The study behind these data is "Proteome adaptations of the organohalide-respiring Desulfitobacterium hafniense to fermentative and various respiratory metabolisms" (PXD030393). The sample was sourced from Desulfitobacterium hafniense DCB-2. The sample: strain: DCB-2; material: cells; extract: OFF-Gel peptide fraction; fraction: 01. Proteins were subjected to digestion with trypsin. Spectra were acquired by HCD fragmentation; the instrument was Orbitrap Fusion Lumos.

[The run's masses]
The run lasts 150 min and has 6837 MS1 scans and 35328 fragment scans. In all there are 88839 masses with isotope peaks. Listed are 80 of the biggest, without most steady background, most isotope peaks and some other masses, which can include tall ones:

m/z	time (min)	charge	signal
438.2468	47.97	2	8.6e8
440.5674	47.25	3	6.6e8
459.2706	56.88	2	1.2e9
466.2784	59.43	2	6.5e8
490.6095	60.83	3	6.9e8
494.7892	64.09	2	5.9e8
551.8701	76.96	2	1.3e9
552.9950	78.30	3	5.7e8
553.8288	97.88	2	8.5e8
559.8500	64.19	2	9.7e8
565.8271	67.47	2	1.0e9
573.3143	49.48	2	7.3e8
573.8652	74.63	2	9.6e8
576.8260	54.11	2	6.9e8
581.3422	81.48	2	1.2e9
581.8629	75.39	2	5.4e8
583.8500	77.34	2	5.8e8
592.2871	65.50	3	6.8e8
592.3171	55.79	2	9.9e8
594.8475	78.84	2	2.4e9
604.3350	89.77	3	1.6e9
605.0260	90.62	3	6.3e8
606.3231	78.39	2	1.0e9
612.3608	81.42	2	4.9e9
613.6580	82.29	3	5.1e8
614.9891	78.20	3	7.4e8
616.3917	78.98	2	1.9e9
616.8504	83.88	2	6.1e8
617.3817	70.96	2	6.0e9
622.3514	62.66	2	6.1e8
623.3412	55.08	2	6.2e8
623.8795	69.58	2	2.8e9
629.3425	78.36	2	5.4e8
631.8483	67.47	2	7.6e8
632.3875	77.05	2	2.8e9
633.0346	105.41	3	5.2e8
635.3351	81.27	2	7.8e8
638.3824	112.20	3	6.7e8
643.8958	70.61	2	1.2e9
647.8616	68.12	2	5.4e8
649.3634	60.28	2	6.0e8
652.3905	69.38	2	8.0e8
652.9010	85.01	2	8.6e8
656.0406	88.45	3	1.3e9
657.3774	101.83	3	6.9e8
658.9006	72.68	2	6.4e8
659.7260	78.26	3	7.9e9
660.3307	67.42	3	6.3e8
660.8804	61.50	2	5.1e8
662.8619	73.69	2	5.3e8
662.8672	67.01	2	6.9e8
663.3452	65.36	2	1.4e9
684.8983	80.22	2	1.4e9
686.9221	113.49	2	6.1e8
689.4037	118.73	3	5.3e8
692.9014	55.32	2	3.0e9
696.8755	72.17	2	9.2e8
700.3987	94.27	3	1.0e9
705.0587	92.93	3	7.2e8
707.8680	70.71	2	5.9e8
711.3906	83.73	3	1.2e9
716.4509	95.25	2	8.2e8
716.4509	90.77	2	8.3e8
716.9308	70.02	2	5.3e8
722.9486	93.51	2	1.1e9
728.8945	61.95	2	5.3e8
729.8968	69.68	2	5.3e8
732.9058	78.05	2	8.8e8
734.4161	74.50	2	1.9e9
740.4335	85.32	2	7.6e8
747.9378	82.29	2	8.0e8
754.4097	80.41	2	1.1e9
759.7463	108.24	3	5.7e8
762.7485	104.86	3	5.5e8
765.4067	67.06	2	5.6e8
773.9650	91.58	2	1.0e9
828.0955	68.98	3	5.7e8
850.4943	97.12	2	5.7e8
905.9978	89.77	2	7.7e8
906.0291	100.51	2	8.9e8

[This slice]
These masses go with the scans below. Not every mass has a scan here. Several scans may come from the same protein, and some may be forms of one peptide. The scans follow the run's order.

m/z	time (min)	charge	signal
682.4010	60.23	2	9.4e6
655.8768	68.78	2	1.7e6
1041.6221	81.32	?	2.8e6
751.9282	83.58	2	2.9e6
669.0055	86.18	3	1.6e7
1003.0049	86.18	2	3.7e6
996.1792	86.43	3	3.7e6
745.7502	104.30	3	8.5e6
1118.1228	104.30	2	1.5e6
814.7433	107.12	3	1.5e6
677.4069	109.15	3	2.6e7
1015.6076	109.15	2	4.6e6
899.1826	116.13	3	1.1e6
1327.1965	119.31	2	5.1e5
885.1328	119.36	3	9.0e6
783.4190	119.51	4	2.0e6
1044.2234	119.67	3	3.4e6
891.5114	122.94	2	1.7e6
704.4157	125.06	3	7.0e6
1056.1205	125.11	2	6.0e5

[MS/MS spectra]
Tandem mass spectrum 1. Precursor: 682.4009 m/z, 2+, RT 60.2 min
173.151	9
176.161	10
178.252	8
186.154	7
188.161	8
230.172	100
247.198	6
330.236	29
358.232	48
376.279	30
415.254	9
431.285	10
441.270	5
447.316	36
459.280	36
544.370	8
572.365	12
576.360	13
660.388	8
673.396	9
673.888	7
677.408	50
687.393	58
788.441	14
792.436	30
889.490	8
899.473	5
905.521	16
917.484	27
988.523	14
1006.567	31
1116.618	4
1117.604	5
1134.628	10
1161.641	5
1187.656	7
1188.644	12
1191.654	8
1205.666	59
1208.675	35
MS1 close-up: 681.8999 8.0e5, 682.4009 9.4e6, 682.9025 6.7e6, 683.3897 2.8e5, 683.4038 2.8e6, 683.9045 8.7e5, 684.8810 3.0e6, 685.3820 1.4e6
Fragment annotation: 376.279 is y1, 447.316 is y2, 576.360 is y3, 677.408 is y4, 792.436 is y5, 905.521 is y6, 1006.567 is y7, 358.232 is b1, 459.280 is b2, 572.365 is b3, 687.393 is b4, 788.441 is b5, 917.484 is b6, 988.523 is b7, 660.388 is y4-NH3, 441.270 is b2-H2O, 899.473 is b6-H2O, 330.236 is a1, 431.285 is a2, 544.370 is a3, 889.490 is a6, 673.396 is precursor-H2O++, 673.888 is precursor-NH3++, 230.172 is intact tag
Possible identities:
1. (tmt)-QTIDTEAK(tmt), probability 99%

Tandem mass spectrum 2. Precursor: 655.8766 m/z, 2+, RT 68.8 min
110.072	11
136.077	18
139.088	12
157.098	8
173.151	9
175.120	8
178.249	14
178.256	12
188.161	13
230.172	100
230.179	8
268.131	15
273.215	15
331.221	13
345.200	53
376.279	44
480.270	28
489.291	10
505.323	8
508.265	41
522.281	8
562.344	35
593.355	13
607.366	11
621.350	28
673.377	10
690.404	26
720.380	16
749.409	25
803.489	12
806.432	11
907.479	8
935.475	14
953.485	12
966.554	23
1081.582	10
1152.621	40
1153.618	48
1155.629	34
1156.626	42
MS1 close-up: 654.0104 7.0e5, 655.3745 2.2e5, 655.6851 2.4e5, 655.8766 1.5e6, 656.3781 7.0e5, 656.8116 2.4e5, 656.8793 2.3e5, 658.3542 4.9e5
Fragment annotation: 376.279 is y1, 505.323 is y2, 562.344 is y3, 690.404 is y4, 803.489 is y5, 966.554 is y6, 345.200 is b1, 508.265 is b2, 621.350 is b3, 749.409 is b4, 806.432 is b5, 935.475 is b6, 673.377 is y4-NH3, 480.270 is a2, 593.355 is a3, 907.479 is a6, 136.077 is immonium Y, 230.172 is intact tag
Possible identities:
1. (tmt)-DYLQGEK(tmt), probability 99%

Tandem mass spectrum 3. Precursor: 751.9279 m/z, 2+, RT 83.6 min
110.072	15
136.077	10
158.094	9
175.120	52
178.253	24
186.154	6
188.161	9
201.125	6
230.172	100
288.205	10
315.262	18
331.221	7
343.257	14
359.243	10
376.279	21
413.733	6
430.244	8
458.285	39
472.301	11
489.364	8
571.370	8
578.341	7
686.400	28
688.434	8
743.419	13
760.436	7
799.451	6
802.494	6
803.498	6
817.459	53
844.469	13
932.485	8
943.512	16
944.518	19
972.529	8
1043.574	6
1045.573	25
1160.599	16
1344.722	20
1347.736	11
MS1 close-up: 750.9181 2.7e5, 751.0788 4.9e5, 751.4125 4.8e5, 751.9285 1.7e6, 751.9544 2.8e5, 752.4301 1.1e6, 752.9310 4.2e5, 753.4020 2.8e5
Fragment annotation: 175.120 is y1, 288.205 is y2, 359.243 is y3, 760.436 is y7, 817.459 is y8, 932.485 is y9, 1045.573 is y10, 1160.599 is y11, 343.257 is b1, 458.285 is b2, 571.370 is b3, 686.400 is b4, 743.419 is b5, 844.469 is b6, 972.529 is b7, 1043.574 is b8, 158.094 is y1-NH3, 799.451 is y8-H2O, 315.262 is a1, 230.172 is intact tag
Possible identities:
1. (tmt)-LDIN(deam)GTQATALR, probability 99%

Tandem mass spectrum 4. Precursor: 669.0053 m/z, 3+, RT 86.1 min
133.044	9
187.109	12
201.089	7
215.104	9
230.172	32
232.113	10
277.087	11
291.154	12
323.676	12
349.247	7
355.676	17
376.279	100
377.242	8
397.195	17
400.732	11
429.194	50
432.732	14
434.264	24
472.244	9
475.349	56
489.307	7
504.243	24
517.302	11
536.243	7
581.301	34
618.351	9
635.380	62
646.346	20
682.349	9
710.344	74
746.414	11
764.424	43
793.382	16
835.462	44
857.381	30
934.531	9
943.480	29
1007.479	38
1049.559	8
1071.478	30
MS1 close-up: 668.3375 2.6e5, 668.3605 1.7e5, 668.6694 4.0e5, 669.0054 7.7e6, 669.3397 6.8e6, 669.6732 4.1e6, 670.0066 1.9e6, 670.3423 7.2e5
Fragment annotation: 376.279 is y1, 475.349 is y2, 635.380 is y3, 764.424 is y4, 835.462 is y5, 934.531 is y6, 1049.559 is y7, 377.242 is b1, 434.264 is b2, 581.301 is b3, 710.344 is b4, 857.381 is b5, 1071.478 is b7, 618.351 is y3-NH3, 746.414 is y4-H2O, 517.302 is b3-CH4SO, 646.346 is b4-CH4SO, 793.382 is b5-CH4SO, 1007.479 is b7-CH4SO, 349.247 is a1, 682.349 is a4, 187.109 is int VD-CO, 201.089 is int AE, 215.104 is int VD, 277.087 is int M(ox)E, 133.044 is immonium C(cam), 230.172 is intact tag
Possible identities:
1. (tmt)-FGM(ox)EM(ox)VDVAEC(cam)VK(tmt), probability 99%

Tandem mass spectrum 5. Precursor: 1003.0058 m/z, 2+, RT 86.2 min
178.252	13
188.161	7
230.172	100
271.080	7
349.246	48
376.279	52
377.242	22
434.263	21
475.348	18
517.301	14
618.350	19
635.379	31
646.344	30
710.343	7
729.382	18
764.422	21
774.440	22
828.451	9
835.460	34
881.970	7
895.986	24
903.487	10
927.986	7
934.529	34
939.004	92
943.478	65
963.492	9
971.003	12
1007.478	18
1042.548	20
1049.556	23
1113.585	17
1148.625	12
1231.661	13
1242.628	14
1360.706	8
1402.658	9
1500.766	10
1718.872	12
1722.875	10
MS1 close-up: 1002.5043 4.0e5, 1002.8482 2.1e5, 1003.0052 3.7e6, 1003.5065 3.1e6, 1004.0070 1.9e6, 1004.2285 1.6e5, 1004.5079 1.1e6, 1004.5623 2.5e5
The same neutral mass as scan 4, at another charge and at about the same time. Recurring here: that scan's b4, y1, y2, y3, y4, y5, y6 and y7.
Fragment annotation: 376.279 is y1, 475.348 is y2, 635.379 is y3, 764.422 is y4, 835.460 is y5, 934.529 is y6, 1049.556 is y7, 1148.625 is y8, 377.242 is b1, 434.263 is b2, 710.343 is b4, 618.350 is y3-NH3, 1231.661 is y9-CH4SO, 1360.706 is y10-CH4SO, 517.301 is b3-CH4SO, 646.344 is b4-CH4SO, 1007.478 is b7-CH4SO, 349.246 is a1, 971.003 is precursor-CH4SO++, 230.172 is intact tag
Possible identities:
1. (tmt)-FGM(ox)EM(ox)VDVAEC(cam)VK(tmt), probability 99%

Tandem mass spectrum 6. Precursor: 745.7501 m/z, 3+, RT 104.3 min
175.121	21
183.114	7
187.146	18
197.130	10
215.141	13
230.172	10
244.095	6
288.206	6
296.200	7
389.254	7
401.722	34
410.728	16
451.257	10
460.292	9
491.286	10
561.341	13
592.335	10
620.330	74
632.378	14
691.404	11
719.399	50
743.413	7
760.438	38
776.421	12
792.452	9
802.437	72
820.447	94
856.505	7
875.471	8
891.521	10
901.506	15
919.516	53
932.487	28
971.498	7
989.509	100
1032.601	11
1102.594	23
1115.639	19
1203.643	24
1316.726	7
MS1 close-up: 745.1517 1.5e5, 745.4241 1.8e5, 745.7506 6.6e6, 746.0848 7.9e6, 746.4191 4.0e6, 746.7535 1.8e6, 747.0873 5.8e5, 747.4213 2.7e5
Fragment annotation: 175.121 is y1, 288.206 is y2, 389.254 is y3, 460.292 is y4, 561.341 is y5, 632.378 is y6, 760.438 is y7, 875.471 is y8, 932.487 is y9, 989.509 is y10, 1102.594 is y11, 1203.643 is y12, 1316.726 is y13, 491.286 is b3, 620.330 is b4, 719.399 is b5, 820.447 is b6, 919.516 is b7, 1032.601 is b8, 743.413 is y7-NH3, 971.498 is y10-H2O, 802.437 is b6-H2O, 901.506 is b7-H2O, 1115.639 is b9-H2O, 592.335 is a4, 691.404 is a5, 792.452 is a6, 891.521 is a7, 187.146 is int IT-CO, 197.130 is int IT-H2O, 215.141 is int IT, 244.095 is int DQ, 230.172 is intact tag
Possible identities:
1. (tmt)-FGGEVTVITLGGDQATATIR, probability 99%

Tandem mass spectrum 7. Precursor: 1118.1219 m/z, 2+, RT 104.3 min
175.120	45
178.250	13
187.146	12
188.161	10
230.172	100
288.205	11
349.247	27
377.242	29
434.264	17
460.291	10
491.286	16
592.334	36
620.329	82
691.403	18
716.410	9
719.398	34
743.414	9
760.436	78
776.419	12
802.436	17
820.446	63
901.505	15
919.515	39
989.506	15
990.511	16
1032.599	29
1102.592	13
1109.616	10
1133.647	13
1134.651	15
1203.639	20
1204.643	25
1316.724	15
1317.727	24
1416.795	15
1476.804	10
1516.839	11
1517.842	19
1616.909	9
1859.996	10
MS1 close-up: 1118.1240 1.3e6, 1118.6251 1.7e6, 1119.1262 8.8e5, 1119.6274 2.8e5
The same neutral mass as scan 6, in a different charge state and at about the same time. Shared peaks include scan 6's y1, y2, y4, y7, y10, y11, y12 and y13.
Fragment annotation: 175.120 is y1, 288.205 is y2, 460.291 is y4, 760.436 is y7, 989.506 is y10, 1102.592 is y11, 1203.639 is y12, 1316.724 is y13, 1516.839 is y15, 377.242 is b1, 434.264 is b2, 491.286 is b3, 620.329 is b4, 719.398 is b5, 820.446 is b6, 919.515 is b7, 1032.599 is b8, 1133.647 is b9, 743.414 is y7-NH3, 802.436 is b6-H2O, 901.505 is b7-H2O, 349.247 is a1, 592.334 is a4, 691.403 is a5, 1109.616 is precursor-NH3++, 230.172 is intact tag, 990.511 is y10 isotope, 1134.651 is b9 isotope, 1204.643 is y12 isotope
Possible identities:
1. (tmt)-FGGEVTVITLGGDQATATIR, probability 99%

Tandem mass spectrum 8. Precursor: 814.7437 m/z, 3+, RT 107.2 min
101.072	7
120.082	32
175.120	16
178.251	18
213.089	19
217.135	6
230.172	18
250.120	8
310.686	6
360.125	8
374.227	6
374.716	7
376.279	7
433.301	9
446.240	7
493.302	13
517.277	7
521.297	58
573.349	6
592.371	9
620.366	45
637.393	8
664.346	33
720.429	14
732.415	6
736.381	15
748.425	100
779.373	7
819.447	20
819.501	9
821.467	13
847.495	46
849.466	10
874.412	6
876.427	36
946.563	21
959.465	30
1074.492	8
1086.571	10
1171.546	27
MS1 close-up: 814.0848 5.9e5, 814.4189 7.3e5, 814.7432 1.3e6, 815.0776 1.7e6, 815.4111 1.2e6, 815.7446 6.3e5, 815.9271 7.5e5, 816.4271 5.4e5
Fragment annotation: 175.120 is y1, 446.240 is y4, 517.277 is y5, 664.346 is y6, 779.373 is y7, 876.427 is y8, 374.227 is b2, 521.297 is b3, 620.366 is b4, 748.425 is b5, 847.495 is b6, 946.563 is b7, 959.465 is y9-CH4SO, 1074.492 is y10-CH4SO, 1171.546 is y11-CH4SO, 493.302 is a3, 592.371 is a4, 720.429 is a5, 819.501 is a6, 213.089 is int PD, 360.125 is int PDM(ox), 101.072 is immonium Q, 120.082 is immonium F, 230.172 is intact tag
Possible identities:
1. (tmt)-SGFVQVVFNPDM(ox)PDFAAAER, probability 99%

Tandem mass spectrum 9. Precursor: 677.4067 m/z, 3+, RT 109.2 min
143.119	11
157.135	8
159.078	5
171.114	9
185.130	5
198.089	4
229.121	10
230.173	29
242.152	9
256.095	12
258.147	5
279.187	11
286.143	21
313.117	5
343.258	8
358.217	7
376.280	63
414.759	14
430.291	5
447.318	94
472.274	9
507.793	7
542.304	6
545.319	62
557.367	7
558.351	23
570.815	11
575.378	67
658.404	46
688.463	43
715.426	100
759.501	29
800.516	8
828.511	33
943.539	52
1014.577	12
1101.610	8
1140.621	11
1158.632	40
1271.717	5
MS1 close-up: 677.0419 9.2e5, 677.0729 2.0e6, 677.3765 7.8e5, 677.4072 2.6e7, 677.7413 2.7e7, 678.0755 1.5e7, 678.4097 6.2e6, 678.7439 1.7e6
Fragment annotation: 376.280 is y1, 447.318 is y2, 575.378 is y3, 688.463 is y4, 759.501 is y5, 343.258 is b1, 430.291 is b2, 545.319 is b3, 658.404 is b4, 715.426 is b5, 828.511 is b6, 943.539 is b7, 1014.577 is b8, 1101.610 is b9, 1158.632 is b10, 1271.717 is b11, 557.367 is y3-H2O, 558.351 is y3-NH3, 1140.621 is b10-H2O, 800.516 is a6, 143.119 is int IG-CO, 157.135 is int LA-CO, 159.078 is int AS, 171.114 is int IG, 185.130 is int LA, 229.121 is int DI, 242.152 is int LQ, 258.147 is int SGL, 286.143 is int DIG, 230.173 is intact tag
Possible identities:
1. (tmt)-LSDIGLDASGLALQAK(tmt), probability 99%

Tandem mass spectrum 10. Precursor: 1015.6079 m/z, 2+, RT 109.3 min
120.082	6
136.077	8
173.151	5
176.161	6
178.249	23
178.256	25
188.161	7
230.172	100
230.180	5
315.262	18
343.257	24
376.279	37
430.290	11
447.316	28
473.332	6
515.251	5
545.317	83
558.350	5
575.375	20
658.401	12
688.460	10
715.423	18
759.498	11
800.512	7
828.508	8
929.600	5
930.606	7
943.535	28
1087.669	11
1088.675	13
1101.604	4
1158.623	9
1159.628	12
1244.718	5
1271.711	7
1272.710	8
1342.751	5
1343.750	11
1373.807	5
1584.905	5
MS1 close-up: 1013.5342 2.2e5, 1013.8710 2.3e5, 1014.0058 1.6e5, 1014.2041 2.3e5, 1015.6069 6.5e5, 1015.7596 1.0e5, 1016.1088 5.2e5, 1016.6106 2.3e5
Same neutral mass as scan 9, in a different charge state and at about the same time. Shared peaks include that scan's b9, b10, b11, y1, y2, y3, y4 and y5.
Fragment annotation: 376.279 is y1, 447.316 is y2, 575.375 is y3, 688.460 is y4, 759.498 is y5, 929.600 is y7, 1087.669 is y9, 343.257 is b1, 430.290 is b2, 545.317 is b3, 658.401 is b4, 715.423 is b5, 828.508 is b6, 943.535 is b7, 1101.604 is b9, 1158.623 is b10, 1271.711 is b11, 1342.751 is b12, 558.350 is y3-NH3, 315.262 is a1, 800.512 is a6, 230.172 is intact tag, 1088.675 is y9 isotope, 1159.628 is b10 isotope, 1272.710 is b11 isotope
Possible identities:
1. (tmt)-LSDIGLDASGLALQAK(tmt), probability 99%

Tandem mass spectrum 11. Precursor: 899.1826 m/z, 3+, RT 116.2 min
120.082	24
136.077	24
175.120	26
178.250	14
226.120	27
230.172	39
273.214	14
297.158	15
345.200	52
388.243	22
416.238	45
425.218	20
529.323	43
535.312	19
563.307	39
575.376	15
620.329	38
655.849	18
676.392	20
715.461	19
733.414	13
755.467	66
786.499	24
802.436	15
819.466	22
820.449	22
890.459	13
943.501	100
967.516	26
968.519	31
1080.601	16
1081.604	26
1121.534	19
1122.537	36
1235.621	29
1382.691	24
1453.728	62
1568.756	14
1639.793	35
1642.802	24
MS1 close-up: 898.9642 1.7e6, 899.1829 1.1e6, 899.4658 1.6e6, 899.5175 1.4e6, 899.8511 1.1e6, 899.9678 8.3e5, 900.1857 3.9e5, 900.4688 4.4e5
Fragment annotation: 575.376 is y4, 819.466 is y6, 416.238 is b2, 529.323 is b3, 943.501 is b7, 755.467 is y6-CH4SO, 802.436 is y6-NH3, 388.243 is a2, 297.158 is int PQA, 230.172 is intact tag
Possible identities:
1. (tmt)-EGLPTTDPQAALAGVLLPM(ox)AGAK(tmt), probability 60%
Probably mixed in: (tmt)-DAFLGSFLYEYSR, 2+, precursor 898.96. Ions: 175.120 is y1, 425.218 is y3, 563.307 is b3, 676.392 is b4, 733.414 is b5, 820.449 is b6, 967.516 is b7, 1080.601 is b8, 1121.534 is y9

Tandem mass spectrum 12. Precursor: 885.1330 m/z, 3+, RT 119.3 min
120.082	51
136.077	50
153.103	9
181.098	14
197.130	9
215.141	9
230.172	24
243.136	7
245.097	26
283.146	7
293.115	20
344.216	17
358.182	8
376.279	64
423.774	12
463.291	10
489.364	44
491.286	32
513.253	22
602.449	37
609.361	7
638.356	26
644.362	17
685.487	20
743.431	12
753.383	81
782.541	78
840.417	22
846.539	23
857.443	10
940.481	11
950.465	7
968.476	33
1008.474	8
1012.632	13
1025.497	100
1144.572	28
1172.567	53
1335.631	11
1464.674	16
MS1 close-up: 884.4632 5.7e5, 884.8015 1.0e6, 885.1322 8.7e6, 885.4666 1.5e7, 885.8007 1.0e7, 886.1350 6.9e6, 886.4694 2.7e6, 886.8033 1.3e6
Fragment annotation: 376.279 is y1, 489.364 is y2, 602.449 is y3, 846.539 is y5, 423.774 is y5++, 344.216 is b1, 491.286 is b2, 638.356 is b3, 753.383 is b4, 840.417 is b5, 968.476 is b6, 1025.497 is b7, 1172.567 is b8, 1335.631 is b9, 1464.674 is b10, 685.487 is y4-CH4SO, 782.541 is y5-CH4SO, 1012.632 is y7-CH4SO, 950.465 is b6-H2O, 1008.474 is b7-NH3, 463.291 is a2, 940.481 is a6, 1144.572 is a8, 215.141 is int EI-CO, 243.136 is int EI, 245.097 is int PM(ox), 293.115 is int YE, 358.182 is int PM(ox)L, 120.082 is immonium F, 136.077 is immonium Y, 230.172 is intact tag
Possible identities:
1. (tmt)-NFFDSQGFYEIETPM(ox)LIK(tmt), probability 99%

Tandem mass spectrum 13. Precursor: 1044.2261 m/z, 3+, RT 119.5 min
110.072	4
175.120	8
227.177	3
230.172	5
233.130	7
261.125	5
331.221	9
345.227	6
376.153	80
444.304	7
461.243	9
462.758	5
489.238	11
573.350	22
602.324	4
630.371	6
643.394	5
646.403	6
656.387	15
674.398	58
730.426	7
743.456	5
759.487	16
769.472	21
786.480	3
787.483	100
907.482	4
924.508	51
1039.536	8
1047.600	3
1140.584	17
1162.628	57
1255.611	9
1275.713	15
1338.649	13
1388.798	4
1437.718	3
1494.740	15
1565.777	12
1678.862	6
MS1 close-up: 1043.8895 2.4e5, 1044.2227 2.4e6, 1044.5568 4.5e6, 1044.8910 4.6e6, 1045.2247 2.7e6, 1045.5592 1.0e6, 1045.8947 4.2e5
Fragment annotation: 175.120 is y1, 345.227 is y3, 643.394 is y6, 730.426 is y7, 924.508 is y9, 462.758 is y9++, 1039.536 is y10, 1140.584 is y11, 1255.611 is y12, 331.221 is b1, 444.304 is b2, 573.350 is b3, 674.398 is b4, 787.483 is b5, 1047.600 is b7, 1162.628 is b8, 1275.713 is b9, 1388.798 is b10, 907.482 is y9-NH3, 1338.649 is y13-CH4SO, 1437.718 is y14-CH4SO, 1494.740 is y15-CH4SO, 1565.777 is y16-CH4SO, 1678.862 is y17-CH4SO, 656.387 is b4-H2O, 769.472 is b5-H2O, 646.403 is a4, 759.487 is a5, 227.177 is int II, 233.130 is int PY-CO, 261.125 is int PY, 376.153 is int PYD, 489.238 is int IPYD, 602.324 is int PYDII, 110.072 is immonium H, 230.172 is intact tag
Possible identities:
1. (tmt)-TIETIPYDIILAGVM(ox)DTDHGSAQVAVR, probability 99%

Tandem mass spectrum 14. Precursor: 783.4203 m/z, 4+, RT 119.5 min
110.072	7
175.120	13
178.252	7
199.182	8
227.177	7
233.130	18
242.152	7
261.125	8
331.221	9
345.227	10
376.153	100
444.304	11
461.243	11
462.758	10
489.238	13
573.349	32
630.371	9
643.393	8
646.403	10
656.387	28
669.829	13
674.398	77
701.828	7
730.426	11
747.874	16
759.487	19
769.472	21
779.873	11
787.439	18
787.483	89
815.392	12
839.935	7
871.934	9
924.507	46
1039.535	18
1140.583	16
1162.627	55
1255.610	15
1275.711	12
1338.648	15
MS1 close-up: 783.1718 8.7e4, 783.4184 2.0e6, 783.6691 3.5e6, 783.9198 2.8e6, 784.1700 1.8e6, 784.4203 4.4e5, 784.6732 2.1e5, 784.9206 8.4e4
The same neutral mass as scan 13, at another charge and at about the same time. Recurring here: scan 13's y3, y6, y7, y9, y9++, y10, y11 and y12.
Fragment annotation: 175.120 is y1, 345.227 is y3, 643.393 is y6, 730.426 is y7, 924.507 is y9, 462.758 is y9++, 1039.535 is y10, 1140.583 is y11, 1255.610 is y12, 701.828 is y13++, 779.873 is y15++, 815.392 is y16++, 871.934 is y17++, 331.221 is b1, 444.304 is b2, 573.349 is b3, 674.398 is b4, 787.483 is b5, 1162.627 is b8, 1275.711 is b9, 1338.648 is y13-CH4SO, 669.829 is y13-CH4SO++, 747.874 is y15-CH4SO++, 839.935 is y17-CH4SO++, 656.387 is b4-H2O, 769.472 is b5-H2O, 646.403 is a4, 759.487 is a5, 199.182 is int II-CO, 227.177 is int II, 233.130 is int PY-CO, 242.152 is int LAG, 261.125 is int PY, 376.153 is int PYD, 489.238 is int IPYD, 110.072 is immonium H
Possible identities:
1. (tmt)-TIETIPYDIILAGVM(ox)DTDHGSAQVAVR, probability 99%

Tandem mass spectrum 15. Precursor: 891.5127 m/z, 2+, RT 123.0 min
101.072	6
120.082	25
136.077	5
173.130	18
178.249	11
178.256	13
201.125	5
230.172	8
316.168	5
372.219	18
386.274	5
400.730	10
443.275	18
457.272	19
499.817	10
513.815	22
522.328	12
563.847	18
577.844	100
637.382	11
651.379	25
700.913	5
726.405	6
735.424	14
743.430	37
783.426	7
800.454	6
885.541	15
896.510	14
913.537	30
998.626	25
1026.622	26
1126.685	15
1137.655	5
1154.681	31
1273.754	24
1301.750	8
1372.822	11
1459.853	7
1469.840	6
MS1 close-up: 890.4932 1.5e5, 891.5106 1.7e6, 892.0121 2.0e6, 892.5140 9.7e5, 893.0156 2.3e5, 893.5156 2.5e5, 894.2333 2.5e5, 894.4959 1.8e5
Fragment annotation: 386.274 is b1, 743.430 is b4, 800.454 is b5, 913.537 is b6, 457.272 is b6++, 1026.622 is b7, 513.815 is b7++, 1154.681 is b8, 577.844 is b8++, 1301.750 is b9, 651.379 is b9++, 700.913 is b10++, 726.405 is b4-NH3, 783.426 is b5-NH3, 896.510 is b6-NH3, 1137.655 is b8-NH3, 1469.840 is b11-H2O, 735.424 is b11-H2O++, 885.541 is a6, 998.626 is a7, 1126.685 is a8, 1273.754 is a9, 173.130 is int SI-CO, 201.125 is int SI, 101.072 is immonium Q, 120.082 is immonium F, 136.077 is immonium Y, 230.172 is intact tag
Possible identities:
1. (tmt)-RELDGLIQFVSIY, probability 99%

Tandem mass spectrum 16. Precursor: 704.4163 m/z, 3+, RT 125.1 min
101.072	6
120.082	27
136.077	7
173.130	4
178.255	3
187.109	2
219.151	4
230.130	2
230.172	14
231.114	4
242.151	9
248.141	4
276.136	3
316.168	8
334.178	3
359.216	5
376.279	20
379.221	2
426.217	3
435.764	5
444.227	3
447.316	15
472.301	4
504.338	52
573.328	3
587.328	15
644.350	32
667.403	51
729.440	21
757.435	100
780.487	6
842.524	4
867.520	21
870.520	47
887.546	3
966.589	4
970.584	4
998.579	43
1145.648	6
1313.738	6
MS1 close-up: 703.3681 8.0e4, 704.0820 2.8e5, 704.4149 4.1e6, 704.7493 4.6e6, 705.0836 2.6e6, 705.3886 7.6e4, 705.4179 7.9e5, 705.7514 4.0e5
Fragment annotation: 376.279 is y1, 447.316 is y2, 504.338 is y3, 667.403 is y4, 780.487 is y5, 867.520 is y6, 966.589 is y7, 359.216 is b1, 472.301 is b2, 587.328 is b3, 644.350 is b4, 757.435 is b5, 870.520 is b6, 998.579 is b7, 1145.648 is b8, 1313.738 is b10-H2O, 729.440 is a5, 842.524 is a6, 970.584 is a7, 187.109 is int VS, 242.151 is int IQ, 248.141 is int QF-CO, 276.136 is int QF, 316.168 is int FVS-H2O, 334.178 is int FVS, 101.072 is immonium Q, 120.082 is immonium F, 136.077 is immonium Y, 230.172 is intact tag
Possible identities:
1. (tmt)-ELDGLIQFVSIYGAK(tmt), probability 99%

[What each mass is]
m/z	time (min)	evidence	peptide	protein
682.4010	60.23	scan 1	(tmt)-QTIDTEAK(tmt)	Electron transfer flavoprotein subunit beta (B8FXG6)
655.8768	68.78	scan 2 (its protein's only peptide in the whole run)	(tmt)-DYLQGEK(tmt)	HTH cro/C1-type domain-containing protein (B8G0K6) (rests on one peptide)
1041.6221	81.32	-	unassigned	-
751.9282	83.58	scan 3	(tmt)-LDIN(deam)GTQATALR	Electron transfer flavoprotein subunit beta (B8FXG6)
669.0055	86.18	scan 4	(tmt)-FGM(ox)EM(ox)VDVAEC(cam)VK(tmt)	aspS
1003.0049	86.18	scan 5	(tmt)-FGM(ox)EM(ox)VDVAEC(cam)VK(tmt)	aspS
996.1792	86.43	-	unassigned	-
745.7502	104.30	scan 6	(tmt)-FGGEVTVITLGGDQATATIR	Electron transfer flavoprotein subunit beta (B8FXG6)
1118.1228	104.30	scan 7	(tmt)-FGGEVTVITLGGDQATATIR	Electron transfer flavoprotein subunit beta (B8FXG6)
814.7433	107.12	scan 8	(tmt)-SGFVQVVFNPDM(ox)PDFAAAER	aspS
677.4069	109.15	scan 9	(tmt)-LSDIGLDASGLALQAK(tmt)	Electron transfer flavoprotein subunit beta (B8FXG6)
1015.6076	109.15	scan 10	(tmt)-LSDIGLDASGLALQAK(tmt)	Electron transfer flavoprotein subunit beta (B8FXG6)
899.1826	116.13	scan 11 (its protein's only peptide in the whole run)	(tmt)-EGLPTTDPQAALAGVLLPM(ox)AGAK(tmt) (uncertain)	Malate/L-lactate dehydrogenase (B8FR90), if the peptide is right (rests on one peptide)
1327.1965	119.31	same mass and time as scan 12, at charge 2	(tmt)-NFFDSQGFYEIETPM(ox)LIK(tmt)	aspS
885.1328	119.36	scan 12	(tmt)-NFFDSQGFYEIETPM(ox)LIK(tmt)	aspS
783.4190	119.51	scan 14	(tmt)-TIETIPYDIILAGVM(ox)DTDHGSAQVAVR	Electron transfer flavoprotein subunit beta (B8FXG6)
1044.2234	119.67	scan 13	(tmt)-TIETIPYDIILAGVM(ox)DTDHGSAQVAVR	Electron transfer flavoprotein subunit beta (B8FXG6)
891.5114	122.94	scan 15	(tmt)-RELDGLIQFVSIY	aspS
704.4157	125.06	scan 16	(tmt)-ELDGLIQFVSIYGAK(tmt)	aspS
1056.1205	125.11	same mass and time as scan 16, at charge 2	(tmt)-ELDGLIQFVSIYGAK(tmt)	aspS

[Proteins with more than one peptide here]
- Scans 1, 3, 6, 7, 9, 10, 13 and 14: 5 peptides of Electron transfer flavoprotein subunit beta (Dhaf_2862, B8FXG6). These scans cover residues 9-16, 52-71, 104-130, 146-157 and 204-219 of its 257 residues.
- Scans 4, 5, 8, 12, 15 and 16: 5 peptides of Aspartate--tRNA(Asp/Asn) ligase (aspS, B8FQR6). These scans cover residues 46-65, 155-172, 294-306 and 337-352 of its 592 residues.